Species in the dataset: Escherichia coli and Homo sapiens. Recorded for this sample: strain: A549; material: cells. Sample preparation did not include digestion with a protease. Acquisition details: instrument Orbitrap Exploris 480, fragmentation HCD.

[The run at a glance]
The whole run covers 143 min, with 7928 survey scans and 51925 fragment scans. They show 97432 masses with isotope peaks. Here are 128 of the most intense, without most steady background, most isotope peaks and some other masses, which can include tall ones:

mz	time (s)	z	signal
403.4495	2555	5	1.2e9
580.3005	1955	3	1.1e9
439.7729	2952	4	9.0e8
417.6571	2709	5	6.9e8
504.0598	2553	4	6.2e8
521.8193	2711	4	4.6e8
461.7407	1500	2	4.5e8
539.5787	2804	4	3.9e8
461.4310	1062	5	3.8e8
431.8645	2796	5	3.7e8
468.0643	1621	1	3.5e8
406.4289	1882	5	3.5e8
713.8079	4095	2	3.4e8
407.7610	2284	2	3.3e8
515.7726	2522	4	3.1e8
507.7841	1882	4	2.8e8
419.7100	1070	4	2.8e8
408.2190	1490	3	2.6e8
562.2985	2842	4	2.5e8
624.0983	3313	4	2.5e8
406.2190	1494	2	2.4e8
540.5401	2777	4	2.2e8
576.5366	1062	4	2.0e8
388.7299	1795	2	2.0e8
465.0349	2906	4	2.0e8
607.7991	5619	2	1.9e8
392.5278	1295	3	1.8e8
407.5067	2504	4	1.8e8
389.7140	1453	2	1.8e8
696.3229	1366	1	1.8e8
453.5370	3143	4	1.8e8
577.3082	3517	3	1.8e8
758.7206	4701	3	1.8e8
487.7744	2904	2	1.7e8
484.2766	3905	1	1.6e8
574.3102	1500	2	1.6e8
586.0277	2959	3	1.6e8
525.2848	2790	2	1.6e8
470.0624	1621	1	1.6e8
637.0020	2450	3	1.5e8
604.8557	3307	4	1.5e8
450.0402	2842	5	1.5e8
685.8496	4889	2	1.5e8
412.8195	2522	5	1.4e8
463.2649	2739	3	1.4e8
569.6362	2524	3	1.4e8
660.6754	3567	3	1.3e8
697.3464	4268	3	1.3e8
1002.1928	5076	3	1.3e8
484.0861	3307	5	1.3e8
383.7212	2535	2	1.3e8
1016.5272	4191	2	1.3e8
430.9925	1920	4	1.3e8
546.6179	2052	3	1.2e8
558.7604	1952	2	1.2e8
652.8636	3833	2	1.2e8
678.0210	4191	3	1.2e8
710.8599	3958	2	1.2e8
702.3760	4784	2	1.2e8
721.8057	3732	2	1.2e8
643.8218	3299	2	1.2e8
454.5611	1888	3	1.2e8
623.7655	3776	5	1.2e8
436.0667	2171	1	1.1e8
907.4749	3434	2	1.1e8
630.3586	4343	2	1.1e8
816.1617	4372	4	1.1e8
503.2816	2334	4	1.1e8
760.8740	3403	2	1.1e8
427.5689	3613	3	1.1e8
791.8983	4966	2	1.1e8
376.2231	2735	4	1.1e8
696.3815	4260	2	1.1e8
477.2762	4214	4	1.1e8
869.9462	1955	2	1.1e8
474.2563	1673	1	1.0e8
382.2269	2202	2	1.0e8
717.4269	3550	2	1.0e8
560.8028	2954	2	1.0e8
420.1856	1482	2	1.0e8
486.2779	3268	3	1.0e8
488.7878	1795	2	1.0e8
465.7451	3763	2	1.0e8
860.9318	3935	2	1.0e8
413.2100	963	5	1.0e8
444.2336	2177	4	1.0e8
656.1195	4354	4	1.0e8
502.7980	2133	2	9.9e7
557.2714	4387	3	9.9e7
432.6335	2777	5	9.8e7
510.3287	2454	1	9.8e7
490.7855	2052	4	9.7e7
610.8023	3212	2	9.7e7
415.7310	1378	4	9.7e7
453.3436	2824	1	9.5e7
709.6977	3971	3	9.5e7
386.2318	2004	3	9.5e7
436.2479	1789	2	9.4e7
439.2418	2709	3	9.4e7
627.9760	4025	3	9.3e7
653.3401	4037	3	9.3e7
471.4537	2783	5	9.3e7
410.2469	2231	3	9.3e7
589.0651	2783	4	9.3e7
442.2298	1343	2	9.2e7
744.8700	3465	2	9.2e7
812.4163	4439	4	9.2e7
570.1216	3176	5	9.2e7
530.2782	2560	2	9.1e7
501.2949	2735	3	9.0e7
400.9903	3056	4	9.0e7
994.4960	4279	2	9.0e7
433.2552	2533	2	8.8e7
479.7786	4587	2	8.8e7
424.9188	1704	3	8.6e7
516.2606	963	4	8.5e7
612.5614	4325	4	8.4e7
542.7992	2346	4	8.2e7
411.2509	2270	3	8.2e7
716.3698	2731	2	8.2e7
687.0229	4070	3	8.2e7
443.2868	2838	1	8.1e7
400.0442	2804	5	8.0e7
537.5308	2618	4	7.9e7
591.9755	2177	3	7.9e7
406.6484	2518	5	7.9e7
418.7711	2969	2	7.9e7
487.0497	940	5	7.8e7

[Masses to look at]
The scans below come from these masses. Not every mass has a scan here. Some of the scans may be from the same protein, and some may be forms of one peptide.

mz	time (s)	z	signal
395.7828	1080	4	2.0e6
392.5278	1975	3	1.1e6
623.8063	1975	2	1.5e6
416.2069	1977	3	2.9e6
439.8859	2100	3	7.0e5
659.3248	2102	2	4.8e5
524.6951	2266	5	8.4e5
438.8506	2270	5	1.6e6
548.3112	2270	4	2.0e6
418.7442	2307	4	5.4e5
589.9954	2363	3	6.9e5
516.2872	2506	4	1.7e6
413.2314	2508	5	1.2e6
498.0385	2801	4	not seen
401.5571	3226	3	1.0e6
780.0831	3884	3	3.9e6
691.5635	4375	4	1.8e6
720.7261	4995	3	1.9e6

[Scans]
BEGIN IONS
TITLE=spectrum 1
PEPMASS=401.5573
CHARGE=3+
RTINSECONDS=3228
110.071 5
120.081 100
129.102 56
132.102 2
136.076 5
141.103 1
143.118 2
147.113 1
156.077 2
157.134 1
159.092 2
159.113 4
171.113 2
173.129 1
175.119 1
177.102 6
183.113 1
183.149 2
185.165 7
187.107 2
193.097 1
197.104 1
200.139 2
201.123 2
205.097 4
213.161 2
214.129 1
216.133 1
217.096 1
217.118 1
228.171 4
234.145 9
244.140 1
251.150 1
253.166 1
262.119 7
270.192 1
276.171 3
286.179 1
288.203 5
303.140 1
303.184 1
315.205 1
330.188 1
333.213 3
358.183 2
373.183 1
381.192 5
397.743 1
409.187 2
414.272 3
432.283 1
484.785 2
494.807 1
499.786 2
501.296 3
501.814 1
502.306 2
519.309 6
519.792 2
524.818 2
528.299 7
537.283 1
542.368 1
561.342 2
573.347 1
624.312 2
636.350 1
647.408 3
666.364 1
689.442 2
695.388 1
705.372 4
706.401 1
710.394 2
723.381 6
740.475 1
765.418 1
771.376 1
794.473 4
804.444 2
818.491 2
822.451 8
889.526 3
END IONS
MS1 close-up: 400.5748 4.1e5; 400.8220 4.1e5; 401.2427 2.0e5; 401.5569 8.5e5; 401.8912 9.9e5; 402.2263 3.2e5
Candidate: FGGFFKSVVKS [firm]
Source protein: Sorting nexin-5 (SNX5, Q9Y5X3)
Fragment matches:
y2+ +KS	234.145
y3+ +V	333.213
y4+ +V	432.283
y5+ +S	519.309
y6+ +K	647.408
y7+ +F	794.473
y7++	397.743
y9++ +GF	499.786
y10++ +G	528.299
b2+ +FG	205.097
b3+ +G	262.119
b4+ +F	409.187
b7+ +FKS	771.376
y2-H2O+	216.133
y2-NH3+	217.118
y3-H2O+	315.205
y4-H2O+	414.272
y5-H2O+	501.296
y10-NH3++	519.792
a2+	177.102
a4+	381.192
int SV-CO	159.113
int SV	187.107
int VK	228.171
int FK	276.171
int SVV	286.179
Imm-F	120.081

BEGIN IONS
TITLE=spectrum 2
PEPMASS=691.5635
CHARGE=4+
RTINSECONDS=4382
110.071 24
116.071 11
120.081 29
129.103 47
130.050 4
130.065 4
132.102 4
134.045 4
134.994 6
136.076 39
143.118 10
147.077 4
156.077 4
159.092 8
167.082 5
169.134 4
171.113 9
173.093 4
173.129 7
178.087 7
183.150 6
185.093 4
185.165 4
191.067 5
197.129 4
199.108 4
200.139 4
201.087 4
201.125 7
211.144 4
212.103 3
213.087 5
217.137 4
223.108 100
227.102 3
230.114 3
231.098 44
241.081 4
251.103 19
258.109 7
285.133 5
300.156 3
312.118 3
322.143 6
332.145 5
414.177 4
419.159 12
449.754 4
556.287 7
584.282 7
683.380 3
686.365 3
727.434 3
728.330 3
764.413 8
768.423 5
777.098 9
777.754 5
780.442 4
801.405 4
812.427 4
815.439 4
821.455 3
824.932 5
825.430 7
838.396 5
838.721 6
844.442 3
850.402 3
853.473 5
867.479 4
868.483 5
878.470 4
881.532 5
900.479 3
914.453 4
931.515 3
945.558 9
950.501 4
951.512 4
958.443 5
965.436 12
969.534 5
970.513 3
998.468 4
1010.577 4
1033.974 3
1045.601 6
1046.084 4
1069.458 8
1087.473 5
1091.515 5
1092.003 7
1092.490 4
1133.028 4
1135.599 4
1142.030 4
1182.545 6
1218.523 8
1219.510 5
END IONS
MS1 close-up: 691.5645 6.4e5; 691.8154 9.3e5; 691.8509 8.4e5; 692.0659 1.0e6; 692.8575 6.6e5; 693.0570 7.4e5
Candidate: SYAVEFHPDTGDIIMEFRHADTPD [good]
Source protein: Protein arginine N-methyltransferase 7 (PRMT7, Q9NVM4)
Fragment matches:
y1+ +D	134.045
y2+ +P	231.098
y3+ +T	332.145
y8+	958.443
y9+ +E	1087.473
y10+ +M	1218.523
y17++	965.436
y18++ +H	1033.974
y22+++	838.396
b2+ +SY	251.103
b3+ +A	322.143
y2-H2O+	213.087
y9-H2O+	1069.458
y15-H2O++	850.402
a2+	223.108
int AV-CO	143.118
int AV	171.113
int TP	199.108
int FH	285.133
int AVE	300.156
int EFH	414.177
Imm-H	110.071
Imm-F	120.081
Imm-Y	136.076

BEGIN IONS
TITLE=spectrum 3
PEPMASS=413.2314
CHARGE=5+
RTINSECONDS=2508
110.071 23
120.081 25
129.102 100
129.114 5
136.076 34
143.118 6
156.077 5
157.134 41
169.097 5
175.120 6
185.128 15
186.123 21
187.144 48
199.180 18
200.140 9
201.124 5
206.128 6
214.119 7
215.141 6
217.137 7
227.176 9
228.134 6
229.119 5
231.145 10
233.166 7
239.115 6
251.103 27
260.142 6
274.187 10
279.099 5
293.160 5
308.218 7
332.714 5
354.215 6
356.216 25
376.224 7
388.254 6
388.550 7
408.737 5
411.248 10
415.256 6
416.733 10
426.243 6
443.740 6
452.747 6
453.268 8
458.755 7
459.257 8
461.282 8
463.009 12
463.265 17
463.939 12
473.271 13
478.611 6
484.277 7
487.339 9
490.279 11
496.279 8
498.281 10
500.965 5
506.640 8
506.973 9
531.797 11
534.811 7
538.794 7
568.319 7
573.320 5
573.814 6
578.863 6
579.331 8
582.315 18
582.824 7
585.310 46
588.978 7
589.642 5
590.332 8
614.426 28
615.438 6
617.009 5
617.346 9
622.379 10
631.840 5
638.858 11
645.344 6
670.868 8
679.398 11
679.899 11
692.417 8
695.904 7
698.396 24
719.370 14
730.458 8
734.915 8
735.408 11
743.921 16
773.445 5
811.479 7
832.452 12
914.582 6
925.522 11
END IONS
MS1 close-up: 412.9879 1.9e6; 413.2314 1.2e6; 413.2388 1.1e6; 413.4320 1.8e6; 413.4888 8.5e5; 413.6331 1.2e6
Candidate: ALIDYENSNKALDKARLK [firm]
Source protein: Sorting nexin-5 (SNX5, Q9Y5X3)
Fragment matches:
y4+	487.339
y5+ +K	615.438
y5++	308.218
y6+ +D	730.458
y8+ +AL	914.582
y10++ +NK	578.863
y11++ +S	622.379
y11+++	415.256
y12++ +N	679.398
y12+++	453.268
y13++ +E	743.921
y13+++	496.279
y15+++ +DY	588.978
b2+ +AL	185.128
y1-H2O+	129.102
y3-NH3++	200.140
y13-H2O++	734.915
y13-NH3++	735.408
a2+	157.134
Imm-R	129.114
Imm-Y	136.076
y12++ isotope	679.899
Looks chimeric with: MKLLTHNLLSSHVR, charge 4, m/z 412.99; its peaks: y1+ 175.120, b2+ 260.142, y2+ 274.187, y3+ 411.248, y4+ 498.281, y5+ 585.310, y6+ 698.396, y7+ 811.479, y8+ 925.522

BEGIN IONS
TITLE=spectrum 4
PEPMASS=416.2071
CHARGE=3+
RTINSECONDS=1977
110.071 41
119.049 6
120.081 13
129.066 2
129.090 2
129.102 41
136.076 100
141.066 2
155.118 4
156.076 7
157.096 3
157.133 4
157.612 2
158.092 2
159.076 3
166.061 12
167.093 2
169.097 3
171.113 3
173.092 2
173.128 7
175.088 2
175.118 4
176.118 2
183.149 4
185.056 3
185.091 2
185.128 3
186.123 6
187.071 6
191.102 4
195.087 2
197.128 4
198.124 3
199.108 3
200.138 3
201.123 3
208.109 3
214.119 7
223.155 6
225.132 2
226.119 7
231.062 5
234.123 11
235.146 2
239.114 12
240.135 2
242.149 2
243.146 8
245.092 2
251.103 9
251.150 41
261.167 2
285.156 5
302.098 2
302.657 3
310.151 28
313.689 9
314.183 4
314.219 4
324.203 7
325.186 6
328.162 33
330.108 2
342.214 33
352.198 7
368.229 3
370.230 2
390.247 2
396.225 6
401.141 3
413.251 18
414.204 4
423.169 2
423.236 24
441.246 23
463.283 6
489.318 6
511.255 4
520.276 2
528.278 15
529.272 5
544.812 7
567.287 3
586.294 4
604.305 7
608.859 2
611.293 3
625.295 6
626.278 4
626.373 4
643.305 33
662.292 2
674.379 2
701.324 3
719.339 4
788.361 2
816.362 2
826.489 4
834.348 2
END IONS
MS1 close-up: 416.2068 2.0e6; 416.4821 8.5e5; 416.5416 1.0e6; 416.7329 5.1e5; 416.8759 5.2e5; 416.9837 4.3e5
Candidate: KNVADDYIHTA [firm]
Source protein: Sorting nexin-5 (SNX5, Q9Y5X3)
Fragment matches:
y2+ +TA	191.102
y3+ +H	328.162
y4+ +I	441.246
y5+ +Y	604.305
y5++	302.657
y6+ +D	719.339
b2+ +KN	243.146
b3+ +V	342.214
b4+ +A	413.251
b5+ +D	528.278
b6+ +D	643.305
y2-H2O+	173.092
y3-H2O+	310.151
y4-H2O+	423.236
y5-H2O+	586.294
y6-H2O+	701.324
b2-H2O+	225.132
b2-NH3+	226.119
b3-H2O+	324.203
b3-NH3+	325.186
b4-NH3+	396.225
b4-H2O++	198.124
b5-NH3+	511.255
b6-H2O+	625.295
b6-NH3+	626.278
b7-H2O+	788.361
a3+	314.219
int AD-CO	159.076
int VA	171.113
int NV-CO	186.123
int AD	187.071
int NV	214.119
int IH-CO	223.155
int DD	231.062
int HT	239.114
int IH	251.150
int NVA	285.156
int ADD	302.098
int IHT	352.198
Imm-H	110.071
Imm-Y	136.076
Looks chimeric with: NFNAKYVSLHVRKS, charge 4, m/z 416.48; its peaks: y3+ 390.247, y4+ 489.318, y5+ 626.373, y7+ 826.489

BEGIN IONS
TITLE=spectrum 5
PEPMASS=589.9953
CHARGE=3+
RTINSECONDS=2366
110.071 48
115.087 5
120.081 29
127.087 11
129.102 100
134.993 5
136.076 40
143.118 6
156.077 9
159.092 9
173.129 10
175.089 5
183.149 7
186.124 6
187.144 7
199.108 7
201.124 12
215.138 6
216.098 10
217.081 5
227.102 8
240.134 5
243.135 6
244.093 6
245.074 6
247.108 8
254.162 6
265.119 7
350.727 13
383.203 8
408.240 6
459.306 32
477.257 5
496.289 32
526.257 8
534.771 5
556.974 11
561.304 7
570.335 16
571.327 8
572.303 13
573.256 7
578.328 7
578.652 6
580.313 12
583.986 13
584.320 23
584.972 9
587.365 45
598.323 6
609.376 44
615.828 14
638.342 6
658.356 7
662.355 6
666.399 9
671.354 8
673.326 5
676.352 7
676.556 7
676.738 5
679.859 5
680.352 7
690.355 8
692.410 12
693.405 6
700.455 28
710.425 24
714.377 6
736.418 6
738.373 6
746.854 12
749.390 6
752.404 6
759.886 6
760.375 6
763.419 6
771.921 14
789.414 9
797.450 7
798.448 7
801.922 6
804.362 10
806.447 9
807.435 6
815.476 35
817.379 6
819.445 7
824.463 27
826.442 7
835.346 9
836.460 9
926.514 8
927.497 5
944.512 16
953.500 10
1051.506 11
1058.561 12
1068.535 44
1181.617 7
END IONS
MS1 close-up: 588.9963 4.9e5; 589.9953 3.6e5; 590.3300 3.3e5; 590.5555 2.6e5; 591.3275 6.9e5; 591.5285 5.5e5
Candidate: RPELLTNEDLQGRKV [firm]
Source protein: Protein arginine N-methyltransferase 7 (PRMT7, Q9NVM4)
Fragment matches:
y4+	459.306
y5+ +Q	587.365
y6+ +L	700.455
y6++	350.727
y7+ +D	815.476
y7++	408.240
y8+ +E	944.512
y9+ +N	1058.561
y10++ +T	580.313
y14++	806.447
b2+ +RP	254.162
b3+ +E	383.203
b4+ +L	496.289
b5+ +L	609.376
b6+ +T	710.425
b7+ +N	824.463
b8+ +E	953.500
b8++	477.257
b9+ +D	1068.535
b9++	534.771
b10+ +L	1181.617
y5-NH3+	570.335
y7-NH3+	798.448
y8-H2O+	926.514
y8-NH3+	927.497
b4-NH3++	240.134
b6-H2O+	692.410
b7-NH3+	807.435
b9-NH3+	1051.506
b9-NH3++	526.257
prec-H2O+++	583.986
prec-NH3+++	584.320
int LT-CO	187.144
int PE-CO	199.108
int LT	215.138
int TN	216.098
int PE	227.102
int EL	243.135
int NE	244.093

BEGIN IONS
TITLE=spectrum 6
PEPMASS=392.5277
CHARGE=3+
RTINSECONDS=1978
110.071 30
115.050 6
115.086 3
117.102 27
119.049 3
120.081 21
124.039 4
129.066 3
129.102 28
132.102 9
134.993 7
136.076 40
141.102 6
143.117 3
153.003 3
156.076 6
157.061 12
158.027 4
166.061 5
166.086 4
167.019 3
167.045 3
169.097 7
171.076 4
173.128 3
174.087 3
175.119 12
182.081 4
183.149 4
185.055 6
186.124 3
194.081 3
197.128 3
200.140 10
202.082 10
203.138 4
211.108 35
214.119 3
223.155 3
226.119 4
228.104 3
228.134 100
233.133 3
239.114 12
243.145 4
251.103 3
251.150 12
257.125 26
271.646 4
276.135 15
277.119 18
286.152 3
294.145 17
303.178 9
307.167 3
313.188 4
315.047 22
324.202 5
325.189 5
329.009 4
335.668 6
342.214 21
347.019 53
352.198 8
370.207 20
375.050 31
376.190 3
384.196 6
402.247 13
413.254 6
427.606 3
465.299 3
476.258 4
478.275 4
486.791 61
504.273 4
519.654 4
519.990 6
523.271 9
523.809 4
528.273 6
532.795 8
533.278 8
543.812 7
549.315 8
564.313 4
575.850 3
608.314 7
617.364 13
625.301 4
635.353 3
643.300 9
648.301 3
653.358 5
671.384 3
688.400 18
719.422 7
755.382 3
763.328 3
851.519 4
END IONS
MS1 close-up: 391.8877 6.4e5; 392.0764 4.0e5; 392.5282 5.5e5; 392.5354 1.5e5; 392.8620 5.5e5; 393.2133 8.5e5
Compared with scan 4, the neutral mass is about 71.04 Da lighter. Shared peaks include scan 4's b2+, b3+, b4+, b5+ and b6+. Moved by the same mass: scan 4's y3+ to 257.125 (y2+ here), y4+ to 370.207 (y3+ here), y5+ to 533.278 (y4+ here), y6+ to 648.301 (y5+ here).
Candidate: KNVADDYIHT [firm]
Source protein: Sorting nexin-5 (SNX5, Q9Y5X3)
Fragment matches:
y2+ +HT	257.125
y2++	129.066
y3+ +I	370.207
y4+ +Y	533.278
y5+ +D	648.301
y6+ +D	763.328
b2+ +KN	243.145
b3+ +V	342.214
b4+ +A	413.254
b5+ +D	528.273
b6+ +D	643.300
y2-H2O+	239.114
y3-H2O+	352.198
b2-NH3+	226.119
b3-H2O+	324.202
b3-NH3+	325.189
b6-H2O+	625.301
Imm-H	110.071
Imm-Y	136.076

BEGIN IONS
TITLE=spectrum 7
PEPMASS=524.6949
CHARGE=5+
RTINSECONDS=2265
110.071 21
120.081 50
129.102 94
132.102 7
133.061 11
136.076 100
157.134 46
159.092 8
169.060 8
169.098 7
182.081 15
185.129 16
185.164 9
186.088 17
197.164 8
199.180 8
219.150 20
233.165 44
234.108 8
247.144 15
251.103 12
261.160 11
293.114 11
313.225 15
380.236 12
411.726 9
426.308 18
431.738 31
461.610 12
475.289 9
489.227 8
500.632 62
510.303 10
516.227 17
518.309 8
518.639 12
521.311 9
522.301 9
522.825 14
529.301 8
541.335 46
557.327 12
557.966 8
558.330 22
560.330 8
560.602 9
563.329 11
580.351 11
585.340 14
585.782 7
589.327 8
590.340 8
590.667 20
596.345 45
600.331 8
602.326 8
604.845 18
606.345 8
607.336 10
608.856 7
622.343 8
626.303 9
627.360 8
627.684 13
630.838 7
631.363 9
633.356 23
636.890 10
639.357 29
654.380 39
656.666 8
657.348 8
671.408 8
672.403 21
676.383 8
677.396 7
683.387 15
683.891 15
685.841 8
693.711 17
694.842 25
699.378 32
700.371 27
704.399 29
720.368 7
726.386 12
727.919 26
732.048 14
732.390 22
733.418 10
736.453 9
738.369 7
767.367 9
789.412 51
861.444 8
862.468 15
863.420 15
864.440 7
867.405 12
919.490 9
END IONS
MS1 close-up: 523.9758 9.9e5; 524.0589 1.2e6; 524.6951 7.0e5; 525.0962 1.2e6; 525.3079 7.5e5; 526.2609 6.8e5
Candidate: KALIDYENSNKALDKARLKSKDV [firm]
Source protein: Sorting nexin-5 (SNX5, Q9Y5X3)
Fragment matches:
y9++	522.825
y10++ +D	580.351
y11++ +L	636.890
y12++ +A	672.403
y13++ +K	736.453
y15+++ +SN	558.330
y16+++ +N	596.345
y17+++ +E	639.357
y18+++ +Y	693.711
y19+++ +D	732.048
b3+ +KAL	313.225
b4+ +I	426.308
b5+ +D	541.335
b6+ +Y	704.399
y6-H2O+	671.408
Imm-Y	136.076

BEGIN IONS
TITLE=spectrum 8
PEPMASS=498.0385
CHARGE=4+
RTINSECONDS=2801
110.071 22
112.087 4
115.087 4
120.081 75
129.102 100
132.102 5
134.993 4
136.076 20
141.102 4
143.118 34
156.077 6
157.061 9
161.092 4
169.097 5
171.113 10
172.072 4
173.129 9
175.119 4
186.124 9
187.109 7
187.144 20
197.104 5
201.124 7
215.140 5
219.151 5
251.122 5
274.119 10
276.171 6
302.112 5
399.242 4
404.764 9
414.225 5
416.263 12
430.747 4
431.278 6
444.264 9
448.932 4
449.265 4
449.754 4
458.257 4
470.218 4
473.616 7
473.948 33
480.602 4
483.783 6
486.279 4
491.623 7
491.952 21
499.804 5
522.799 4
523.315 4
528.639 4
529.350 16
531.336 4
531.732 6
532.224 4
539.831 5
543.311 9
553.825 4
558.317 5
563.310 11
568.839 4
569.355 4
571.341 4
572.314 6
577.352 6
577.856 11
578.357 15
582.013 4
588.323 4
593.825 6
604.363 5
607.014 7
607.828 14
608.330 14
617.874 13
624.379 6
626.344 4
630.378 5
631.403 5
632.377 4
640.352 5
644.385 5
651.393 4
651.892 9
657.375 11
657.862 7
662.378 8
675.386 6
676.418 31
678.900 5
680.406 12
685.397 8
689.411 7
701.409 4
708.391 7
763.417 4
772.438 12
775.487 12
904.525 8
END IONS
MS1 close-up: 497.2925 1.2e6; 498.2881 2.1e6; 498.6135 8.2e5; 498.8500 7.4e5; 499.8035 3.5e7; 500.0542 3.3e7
Candidate: AVFKKTVSSHEVFLQRL [firm]
Source protein: Sorting nexin-5 (SNX5, Q9Y5X3)
Fragment matches:
y1+ +L	132.102
y3+ +QR	416.263
y4+ +L	529.350
y5+ +F	676.418
y6+ +V	775.487
y7+ +E	904.525
y10++ +SSH	608.330
y11++ +V	657.862
y12++ +T	708.391
y13++ +K	772.438
y15+++ +FK	607.014
b2+ +AV	171.113
b10++	543.311
b11++ +E	607.828
b12++ +V	657.375
y3-NH3+	399.242
a2+	143.118
Imm-H	110.071
Imm-R-NH3	112.087
Imm-F	120.081

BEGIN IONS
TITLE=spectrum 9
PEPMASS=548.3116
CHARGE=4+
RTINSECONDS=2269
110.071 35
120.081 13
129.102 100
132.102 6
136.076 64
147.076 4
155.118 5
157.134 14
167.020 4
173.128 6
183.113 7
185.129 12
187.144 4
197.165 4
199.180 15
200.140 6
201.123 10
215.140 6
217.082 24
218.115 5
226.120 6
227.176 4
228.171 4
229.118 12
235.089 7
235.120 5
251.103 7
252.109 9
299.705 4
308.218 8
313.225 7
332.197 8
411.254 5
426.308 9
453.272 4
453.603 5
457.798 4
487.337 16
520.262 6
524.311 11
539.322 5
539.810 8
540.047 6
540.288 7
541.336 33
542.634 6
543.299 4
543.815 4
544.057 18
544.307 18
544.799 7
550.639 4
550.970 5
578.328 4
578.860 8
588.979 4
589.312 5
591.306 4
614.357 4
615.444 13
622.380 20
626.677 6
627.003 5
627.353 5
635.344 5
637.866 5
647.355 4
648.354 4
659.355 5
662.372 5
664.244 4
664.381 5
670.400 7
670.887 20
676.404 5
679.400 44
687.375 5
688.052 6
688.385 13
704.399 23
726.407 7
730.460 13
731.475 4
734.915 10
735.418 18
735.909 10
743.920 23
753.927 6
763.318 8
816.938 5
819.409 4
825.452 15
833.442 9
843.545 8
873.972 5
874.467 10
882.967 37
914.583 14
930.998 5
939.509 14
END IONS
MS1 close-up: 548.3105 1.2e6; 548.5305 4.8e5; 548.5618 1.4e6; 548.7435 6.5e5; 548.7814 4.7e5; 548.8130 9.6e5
Compared with scan 3, this peptide measures about 128.10 Da heavier. Shared peaks include scan 3's y6+, y8+, y10++, y11++, y12++, y12+++, y13++ and y15+++. Moved by the same mass: scan 3's b2+ to 313.225 (b3+ here).
Candidate: KALIDYENSNKALDKARLK [firm]
Source protein: Sorting nexin-5 (SNX5, Q9Y5X3)
Fragment matches:
y4+	487.337
y5++ +K	308.218
y6+ +D	730.460
y7+ +L	843.545
y8+ +A	914.583
y8++	457.798
y10++ +NK	578.860
y11++ +S	622.380
y12++ +N	679.400
y12+++	453.272
y13++ +E	743.920
y14++ +Y	825.452
y14+++	550.639
y15++ +D	882.967
y15+++	588.979
y16++ +I	939.509
y16+++	626.677
y18+++ +AL	688.052
b2+ +KA	200.140
b3+ +L	313.225
b4+ +I	426.308
b5+ +D	541.336
b6+ +Y	704.399
b7+ +E	833.442
y1-H2O+	129.102
y5-NH3++	299.705
y12-H2O++	670.400
y12-NH3++	670.887
y13-H2O++	734.915
y13-NH3++	735.418
y14-NH3++	816.938
y15-H2O++	873.972
y16-NH3++	930.998
b2-NH3+	183.113
b5-NH3+	524.311
b6-NH3+	687.375
a6+	676.404
prec-H2O++++	543.815
prec-NH3++++	544.057
int AL-CO	157.134
int AL	185.129
int LI-CO	199.180
int ID-CO	201.123
int LI	227.176
int ID	229.118
Imm-Y	136.076
y12+++ isotope	453.603
prec-NH3++++ isotope	544.307
y14+++ isotope	550.970
y15+++ isotope	589.312
y18+++ isotope	688.385

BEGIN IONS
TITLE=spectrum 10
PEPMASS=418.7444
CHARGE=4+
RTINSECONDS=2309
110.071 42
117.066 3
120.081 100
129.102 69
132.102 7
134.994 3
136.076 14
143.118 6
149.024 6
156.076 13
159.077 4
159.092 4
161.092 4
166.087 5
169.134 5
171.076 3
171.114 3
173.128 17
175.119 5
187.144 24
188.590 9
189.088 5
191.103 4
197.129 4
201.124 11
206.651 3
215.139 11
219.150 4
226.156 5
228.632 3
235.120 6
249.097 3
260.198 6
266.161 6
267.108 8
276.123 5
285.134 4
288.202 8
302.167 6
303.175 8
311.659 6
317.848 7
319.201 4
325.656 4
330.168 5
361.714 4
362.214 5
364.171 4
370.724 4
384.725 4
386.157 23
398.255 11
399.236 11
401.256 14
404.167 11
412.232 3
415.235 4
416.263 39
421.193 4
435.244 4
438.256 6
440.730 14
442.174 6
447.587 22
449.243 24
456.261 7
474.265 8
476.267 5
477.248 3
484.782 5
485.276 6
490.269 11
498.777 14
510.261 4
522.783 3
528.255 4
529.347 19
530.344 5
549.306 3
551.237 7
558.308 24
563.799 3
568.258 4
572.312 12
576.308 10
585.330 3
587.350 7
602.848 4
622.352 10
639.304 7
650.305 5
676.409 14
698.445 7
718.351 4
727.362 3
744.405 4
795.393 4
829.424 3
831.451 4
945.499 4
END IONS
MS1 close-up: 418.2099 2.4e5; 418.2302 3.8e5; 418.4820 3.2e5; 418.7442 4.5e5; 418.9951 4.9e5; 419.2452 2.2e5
Compared with scan 8, this peptide measures about 317.18 Da lighter. The peaks in common include scan 8's y1+, y3+, y4+ and y5+. Moved by the same mass, divided by the ion's charge: scan 8's b10++ to 384.725 (b7++ here), b11++ to 449.243 (b8++ here), b12++ to 498.777 (b9++ here).
Candidate: KKTVSSHEVFLQRL [firm]
Source protein: Sorting nexin-5 (SNX5, Q9Y5X3)
Fragment matches:
y1+ +L	132.102
y2+ +R	288.202
y3+ +Q	416.263
y4+ +L	529.347
y5+ +F	676.409
b2++ +KK	129.102
b7++	384.725
b8++ +E	449.243
b9++ +V	498.777
b10++ +F	572.312
y3-H2O+	398.255
y3-NH3+	399.236
b3-NH3++	171.114
b8-NH3++	440.730
b9-NH3++	490.269
b10-NH3++	563.799
int TV-CO	173.128
int TV	201.124
Imm-H	110.071
Imm-F	120.081
Looks chimeric with: HEHFVTSLDFHKTA, charge 4, m/z 417.96; its peaks: y2+ 191.103, b2+ 267.108, b3+ 404.167, b4+ 551.237, b5+ 650.305, y6+ 718.351

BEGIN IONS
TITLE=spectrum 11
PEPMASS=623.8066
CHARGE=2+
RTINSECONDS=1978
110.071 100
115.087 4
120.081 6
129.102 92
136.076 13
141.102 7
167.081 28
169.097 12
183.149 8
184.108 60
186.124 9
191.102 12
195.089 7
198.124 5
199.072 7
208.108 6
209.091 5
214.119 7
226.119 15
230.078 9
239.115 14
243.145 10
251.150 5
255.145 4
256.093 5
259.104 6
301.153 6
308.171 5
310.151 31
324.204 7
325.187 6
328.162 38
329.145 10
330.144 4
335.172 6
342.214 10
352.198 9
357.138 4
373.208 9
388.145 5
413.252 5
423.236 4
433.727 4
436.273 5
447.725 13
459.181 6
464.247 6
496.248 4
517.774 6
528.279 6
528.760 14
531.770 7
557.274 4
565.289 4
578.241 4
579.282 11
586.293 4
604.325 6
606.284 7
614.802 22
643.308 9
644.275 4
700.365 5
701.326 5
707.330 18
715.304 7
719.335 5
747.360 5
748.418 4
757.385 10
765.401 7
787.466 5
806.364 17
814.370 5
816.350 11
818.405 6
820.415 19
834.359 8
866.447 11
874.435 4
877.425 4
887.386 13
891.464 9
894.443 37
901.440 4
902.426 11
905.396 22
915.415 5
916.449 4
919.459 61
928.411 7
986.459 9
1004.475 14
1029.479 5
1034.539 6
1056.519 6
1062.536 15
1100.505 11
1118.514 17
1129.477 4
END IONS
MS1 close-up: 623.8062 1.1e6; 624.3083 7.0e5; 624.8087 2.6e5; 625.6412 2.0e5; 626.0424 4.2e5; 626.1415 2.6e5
Same neutral mass as scan 4, at another charge and at about the same time. Shared peaks include scan 4's b2+, b3+, b4+, b5+, b6+, y2+, y3+ and y6+.
Candidate: KNVADDYIHTA [firm]
Source protein: Sorting nexin-5 (SNX5, Q9Y5X3)
Fragment matches:
y2+ +TA	191.102
y3+ +H	328.162
y6+ +DYI	719.335
y7+ +D	834.359
y8+ +A	905.396
y9+ +V	1004.475
y10+ +N	1118.514
b2+ +KN	243.145
b3+ +V	342.214
b4+ +A	413.252
b5+ +D	528.279
b6+ +D	643.308
b7+ +Y	806.364
b8+ +I	919.459
b9+ +H	1056.519
b9++	528.760
b10++ +T	579.282
y3-H2O+	310.151
y4-H2O+	423.236
y5-H2O+	586.293
y6-H2O+	701.326
y7-H2O+	816.350
y8-H2O+	887.386
y9-H2O+	986.459
y10-H2O+	1100.505
b2-NH3+	226.119
b3-H2O+	324.204
b3-NH3+	325.187
b8-H2O+	901.440
b8-NH3+	902.426
a8+	891.464
prec-H2O++	614.802
int NV-CO	186.124
int NV	214.119
int HT	239.115
int IH	251.150
int IHT	352.198
Imm-H	110.071
Imm-Y	136.076

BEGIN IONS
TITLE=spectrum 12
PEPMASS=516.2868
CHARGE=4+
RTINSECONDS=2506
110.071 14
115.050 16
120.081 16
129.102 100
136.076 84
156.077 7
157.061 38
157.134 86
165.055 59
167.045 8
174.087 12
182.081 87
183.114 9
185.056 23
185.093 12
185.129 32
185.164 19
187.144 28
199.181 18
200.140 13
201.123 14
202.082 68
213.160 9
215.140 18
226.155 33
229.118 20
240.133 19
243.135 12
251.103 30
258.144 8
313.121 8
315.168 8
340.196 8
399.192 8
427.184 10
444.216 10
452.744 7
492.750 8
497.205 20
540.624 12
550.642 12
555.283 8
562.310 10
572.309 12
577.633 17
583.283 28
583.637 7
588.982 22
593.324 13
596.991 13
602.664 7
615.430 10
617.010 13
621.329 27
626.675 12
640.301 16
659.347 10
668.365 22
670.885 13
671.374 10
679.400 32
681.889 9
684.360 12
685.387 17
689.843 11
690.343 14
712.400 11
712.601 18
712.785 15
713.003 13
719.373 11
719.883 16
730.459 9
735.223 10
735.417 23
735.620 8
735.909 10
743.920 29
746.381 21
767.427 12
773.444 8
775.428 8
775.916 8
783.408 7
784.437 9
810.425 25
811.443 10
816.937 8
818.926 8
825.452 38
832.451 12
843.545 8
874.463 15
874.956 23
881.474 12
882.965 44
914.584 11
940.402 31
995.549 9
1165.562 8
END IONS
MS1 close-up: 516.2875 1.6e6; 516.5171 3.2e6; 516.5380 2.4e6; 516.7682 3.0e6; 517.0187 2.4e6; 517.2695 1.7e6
Same neutral mass as scan 3, in a different charge state and at about the same time. Shared peaks include scan 3's b2+, y5+, y6+, y8+, y12++, y13++ and y15+++.
Candidate: ALIDYENSNKALDKARLK [firm]
Source protein: Sorting nexin-5 (SNX5, Q9Y5X3)
Fragment matches:
y5+	615.430
y6+ +D	730.459
y7+ +L	843.545
y8+ +A	914.584
y12++	679.400
y13++ +E	743.920
y14++ +Y	825.452
y14+++	550.642
y15++ +D	882.965
y15+++	588.982
y16+++ +I	626.675
b2+ +AL	185.129
y1-H2O+	129.102
y3-NH3++	200.140
y12-NH3++	670.885
y13-NH3++	735.417
y14-NH3++	816.937
y15-NH3++	874.463
a2+	157.134
Imm-Y	136.076
Looks chimeric with: SNLEKIVNPKGEEKPSMY, charge 4, m/z 516.52; its peaks: y1+ 182.081, b2+ 202.082, y2+ 313.121, b3+ 315.168, y4+ 497.205, b5+ 572.309, b6+ 685.387, b9+ 995.549, y10+ 1165.562

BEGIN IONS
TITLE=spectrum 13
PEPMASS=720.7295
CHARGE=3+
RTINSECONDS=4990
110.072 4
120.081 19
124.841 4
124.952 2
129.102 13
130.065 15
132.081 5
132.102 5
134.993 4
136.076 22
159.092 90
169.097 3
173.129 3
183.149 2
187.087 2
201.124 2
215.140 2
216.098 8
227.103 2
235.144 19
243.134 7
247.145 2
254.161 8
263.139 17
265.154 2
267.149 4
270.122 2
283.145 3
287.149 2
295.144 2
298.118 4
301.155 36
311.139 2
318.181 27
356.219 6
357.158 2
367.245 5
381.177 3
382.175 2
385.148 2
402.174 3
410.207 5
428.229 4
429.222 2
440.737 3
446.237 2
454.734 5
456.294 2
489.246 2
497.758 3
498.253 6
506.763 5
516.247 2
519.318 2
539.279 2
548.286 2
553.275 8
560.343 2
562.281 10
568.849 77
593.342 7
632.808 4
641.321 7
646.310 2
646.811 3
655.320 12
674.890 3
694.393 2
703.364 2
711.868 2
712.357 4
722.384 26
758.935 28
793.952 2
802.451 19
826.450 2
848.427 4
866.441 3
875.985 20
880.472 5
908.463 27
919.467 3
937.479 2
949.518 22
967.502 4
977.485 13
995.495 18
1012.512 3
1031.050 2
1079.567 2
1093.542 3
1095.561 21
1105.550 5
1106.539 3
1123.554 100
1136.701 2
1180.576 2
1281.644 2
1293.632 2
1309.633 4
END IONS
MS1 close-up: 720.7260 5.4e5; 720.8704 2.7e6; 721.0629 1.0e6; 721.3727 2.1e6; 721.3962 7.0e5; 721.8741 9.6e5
Candidate: VYFFSPAPDPRALLGGPRTV [good]
Source protein: Protein arginine N-methyltransferase 7 (PRMT7, Q9NVM4)
Fragment matches:
y11+	1136.701
y11++	568.849
y13++ +PD	674.890
y15++ +PA	758.935
y16++ +S	802.451
y17++ +F	875.985
y18++ +F	949.518
y19++ +Y	1031.050
b2+ +VY	263.139
b3+ +F	410.207
y2-H2O+	201.124
a2+	235.144
int PAPD	381.177
int FFS	382.175
Imm-F	120.081
Imm-Y	136.076

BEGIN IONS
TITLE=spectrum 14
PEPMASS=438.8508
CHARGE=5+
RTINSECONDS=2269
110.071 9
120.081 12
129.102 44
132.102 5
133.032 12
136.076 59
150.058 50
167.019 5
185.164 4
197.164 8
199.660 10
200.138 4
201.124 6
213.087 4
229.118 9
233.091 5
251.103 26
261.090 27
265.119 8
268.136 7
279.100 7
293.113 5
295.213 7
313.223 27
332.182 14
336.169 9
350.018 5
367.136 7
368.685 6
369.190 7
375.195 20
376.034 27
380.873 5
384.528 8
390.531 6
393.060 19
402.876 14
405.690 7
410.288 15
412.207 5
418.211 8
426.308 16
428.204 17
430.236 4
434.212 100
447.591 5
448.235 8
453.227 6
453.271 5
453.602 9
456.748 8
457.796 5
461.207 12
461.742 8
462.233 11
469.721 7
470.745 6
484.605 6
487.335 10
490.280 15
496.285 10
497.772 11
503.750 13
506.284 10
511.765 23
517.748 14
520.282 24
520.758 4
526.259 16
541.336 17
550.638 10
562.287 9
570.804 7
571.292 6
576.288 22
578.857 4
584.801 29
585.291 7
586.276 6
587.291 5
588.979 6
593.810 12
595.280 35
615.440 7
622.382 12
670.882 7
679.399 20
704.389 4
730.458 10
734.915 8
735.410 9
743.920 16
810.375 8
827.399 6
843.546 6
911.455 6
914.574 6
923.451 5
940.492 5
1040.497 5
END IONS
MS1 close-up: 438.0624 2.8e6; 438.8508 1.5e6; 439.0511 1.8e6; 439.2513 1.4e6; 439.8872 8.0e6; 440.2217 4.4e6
The same neutral mass as scan 9, in a different charge state and at about the same time. The peaks in common include scan 9's y8++, y10++, y11++, y12++, y12+++, y13++, y14+++ and y15+++.
Candidate: KALIDYENSNKALDKARLK [firm]
Source protein: Sorting nexin-5 (SNX5, Q9Y5X3)
Fragment matches:
y4+	487.335
y5+ +K	615.440
y6+ +D	730.458
y7+ +L	843.546
y8+ +A	914.574
y8++	457.796
y10++ +NK	578.857
y11++ +S	622.382
y12++ +N	679.399
y12+++	453.271
y13++ +E	743.920
y13+++	496.285
y14+++ +Y	550.638
y15+++ +D	588.979
b2+ +KA	200.138
b3+ +L	313.223
b4+ +I	426.308
b5+ +D	541.336
b6+ +Y	704.389
y1-H2O+	129.102
y12-NH3++	670.882
y13-H2O++	734.915
y13-NH3++	735.410
b3-H2O+	295.213
Imm-Y	136.076

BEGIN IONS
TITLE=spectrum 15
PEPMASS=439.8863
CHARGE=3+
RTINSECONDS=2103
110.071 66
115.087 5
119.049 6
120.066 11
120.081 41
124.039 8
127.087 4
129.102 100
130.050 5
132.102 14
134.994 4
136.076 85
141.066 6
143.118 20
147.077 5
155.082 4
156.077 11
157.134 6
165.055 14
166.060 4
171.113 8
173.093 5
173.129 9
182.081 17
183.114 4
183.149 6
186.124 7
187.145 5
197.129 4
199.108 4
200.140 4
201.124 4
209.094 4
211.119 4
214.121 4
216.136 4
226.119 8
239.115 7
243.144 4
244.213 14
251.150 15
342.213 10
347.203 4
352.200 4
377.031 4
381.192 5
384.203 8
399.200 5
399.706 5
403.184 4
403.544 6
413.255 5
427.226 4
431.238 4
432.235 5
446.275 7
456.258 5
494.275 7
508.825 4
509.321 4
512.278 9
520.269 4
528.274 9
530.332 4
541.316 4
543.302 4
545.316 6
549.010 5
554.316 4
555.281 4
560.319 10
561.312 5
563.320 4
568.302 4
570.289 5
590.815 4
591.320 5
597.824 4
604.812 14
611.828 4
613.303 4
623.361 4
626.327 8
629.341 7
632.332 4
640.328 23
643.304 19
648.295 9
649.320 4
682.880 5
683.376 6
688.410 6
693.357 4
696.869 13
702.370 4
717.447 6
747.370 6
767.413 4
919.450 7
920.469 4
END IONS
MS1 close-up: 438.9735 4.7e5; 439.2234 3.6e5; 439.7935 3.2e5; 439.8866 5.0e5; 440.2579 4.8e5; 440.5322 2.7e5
Against scan 4, the neutral mass is about 71.04 Da heavier. Shared peaks include that scan's b2+, b3+, b4+, b5+ and b6+. Moved by the same mass: that scan's y3+ to 399.200 (y4+ here), y4+ to 512.278 (y5+ here).
Candidate: KNVADDYIHTAA [firm]
Source protein: Sorting nexin-5 (SNX5, Q9Y5X3)
Fragment matches:
y4+	399.200
y5+ +I	512.278
b2+ +KN	243.144
b3+ +V	342.213
b4+ +A	413.255
b5+ +D	528.274
b6+ +D	643.304
b8+ +YI	919.450
y4-H2O+	381.192
y5-H2O+	494.275
b2-NH3+	226.119
b10-H2O++	570.289
Imm-H	110.071
Imm-Y	136.076

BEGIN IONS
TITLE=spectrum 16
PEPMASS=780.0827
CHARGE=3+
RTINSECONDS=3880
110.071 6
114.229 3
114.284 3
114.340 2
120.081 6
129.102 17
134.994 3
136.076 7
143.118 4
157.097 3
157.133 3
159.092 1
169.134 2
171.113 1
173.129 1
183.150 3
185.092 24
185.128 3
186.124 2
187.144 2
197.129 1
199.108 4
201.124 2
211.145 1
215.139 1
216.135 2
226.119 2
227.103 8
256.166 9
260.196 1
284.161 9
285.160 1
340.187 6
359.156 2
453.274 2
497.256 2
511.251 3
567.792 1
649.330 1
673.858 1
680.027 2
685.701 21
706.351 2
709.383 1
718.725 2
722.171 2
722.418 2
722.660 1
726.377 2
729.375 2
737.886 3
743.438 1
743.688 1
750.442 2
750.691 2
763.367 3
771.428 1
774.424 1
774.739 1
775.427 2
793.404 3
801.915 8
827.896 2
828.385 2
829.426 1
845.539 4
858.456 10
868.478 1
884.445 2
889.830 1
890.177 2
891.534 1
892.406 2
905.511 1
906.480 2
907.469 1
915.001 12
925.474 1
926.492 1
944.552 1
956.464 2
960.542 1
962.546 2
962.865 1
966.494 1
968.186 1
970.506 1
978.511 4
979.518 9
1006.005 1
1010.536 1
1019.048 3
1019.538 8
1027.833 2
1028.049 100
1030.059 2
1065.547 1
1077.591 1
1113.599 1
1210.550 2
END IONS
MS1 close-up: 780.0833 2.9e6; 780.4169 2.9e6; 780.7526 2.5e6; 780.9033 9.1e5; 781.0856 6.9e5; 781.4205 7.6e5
Candidate: [Acetyl]-AAVPELLQQQEEDRSKLRSV [firm]
Source protein: Sorting nexin-5 (SNX5, Q9Y5X3)
Fragment matches:
y7+	845.539
y11++	673.858
y12++ +Q	737.886
y13++ +Q	801.915
y14++ +L	858.456
y15++ +L	915.001
y16++ +E	979.518
y17++ +P	1028.049
y17+++	685.701
y18++ +V	1077.591
y18+++	718.725
b2+ +[Acetyl]-AA	185.092
b3+ +V	284.161
y12-NH3++	729.375
y13-NH3++	793.404
y15-NH3++	906.480
y17-H2O++	1019.048
y17-NH3++	1019.538
a2+	157.097
a3+	256.166
int AV-CO	143.118
int VP-CO	169.134
int AV	171.113
int VP	197.129
int PE-CO	199.108
int SK	216.135
int PE	227.103
int PEL	340.187
int PELL	453.274

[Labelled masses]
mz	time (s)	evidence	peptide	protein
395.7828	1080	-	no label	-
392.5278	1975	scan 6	KNVADDYIHT	SNX5
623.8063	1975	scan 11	KNVADDYIHTA	SNX5
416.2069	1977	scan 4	KNVADDYIHTA	SNX5
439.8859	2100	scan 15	KNVADDYIHTAA	SNX5
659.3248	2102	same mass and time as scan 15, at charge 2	KNVADDYIHTAA	SNX5
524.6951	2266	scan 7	KALIDYENSNKALDKARLKSKDV	SNX5
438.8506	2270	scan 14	KALIDYENSNKALDKARLK	SNX5
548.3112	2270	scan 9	KALIDYENSNKALDKARLK	SNX5
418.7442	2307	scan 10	KKTVSSHEVFLQRL	SNX5
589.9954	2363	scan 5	RPELLTNEDLQGRKV	PRMT7
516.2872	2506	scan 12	ALIDYENSNKALDKARLK	SNX5
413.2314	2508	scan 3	ALIDYENSNKALDKARLK	SNX5
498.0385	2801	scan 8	AVFKKTVSSHEVFLQRL	SNX5
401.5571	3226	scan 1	FGGFFKSVVKS	SNX5
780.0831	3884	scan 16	[Acetyl]-AAVPELLQQQEEDRSKLRSV	SNX5
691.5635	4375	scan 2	SYAVEFHPDTGDIIMEFRHADTPD	PRMT7
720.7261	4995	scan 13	VYFFSPAPDPRALLGGPRTV	PRMT7

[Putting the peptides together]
- Scans 1, 3, 4, 6, 7, 8, 9, 10, 11, 12, 14, 15 and 16: 10 peptides of Sorting nexin-5 (SNX5, Q9Y5X3). These scans cover residues 2-21, 134-150, 183-193, 238-249 and 314-336 of its 404 residues.
- Scans 2, 5 and 13: 3 peptides of Protein arginine N-methyltransferase 7 (PRMT7, Q9NVM4). These scans cover residues 458-472 and 649-692 of its 692 residues.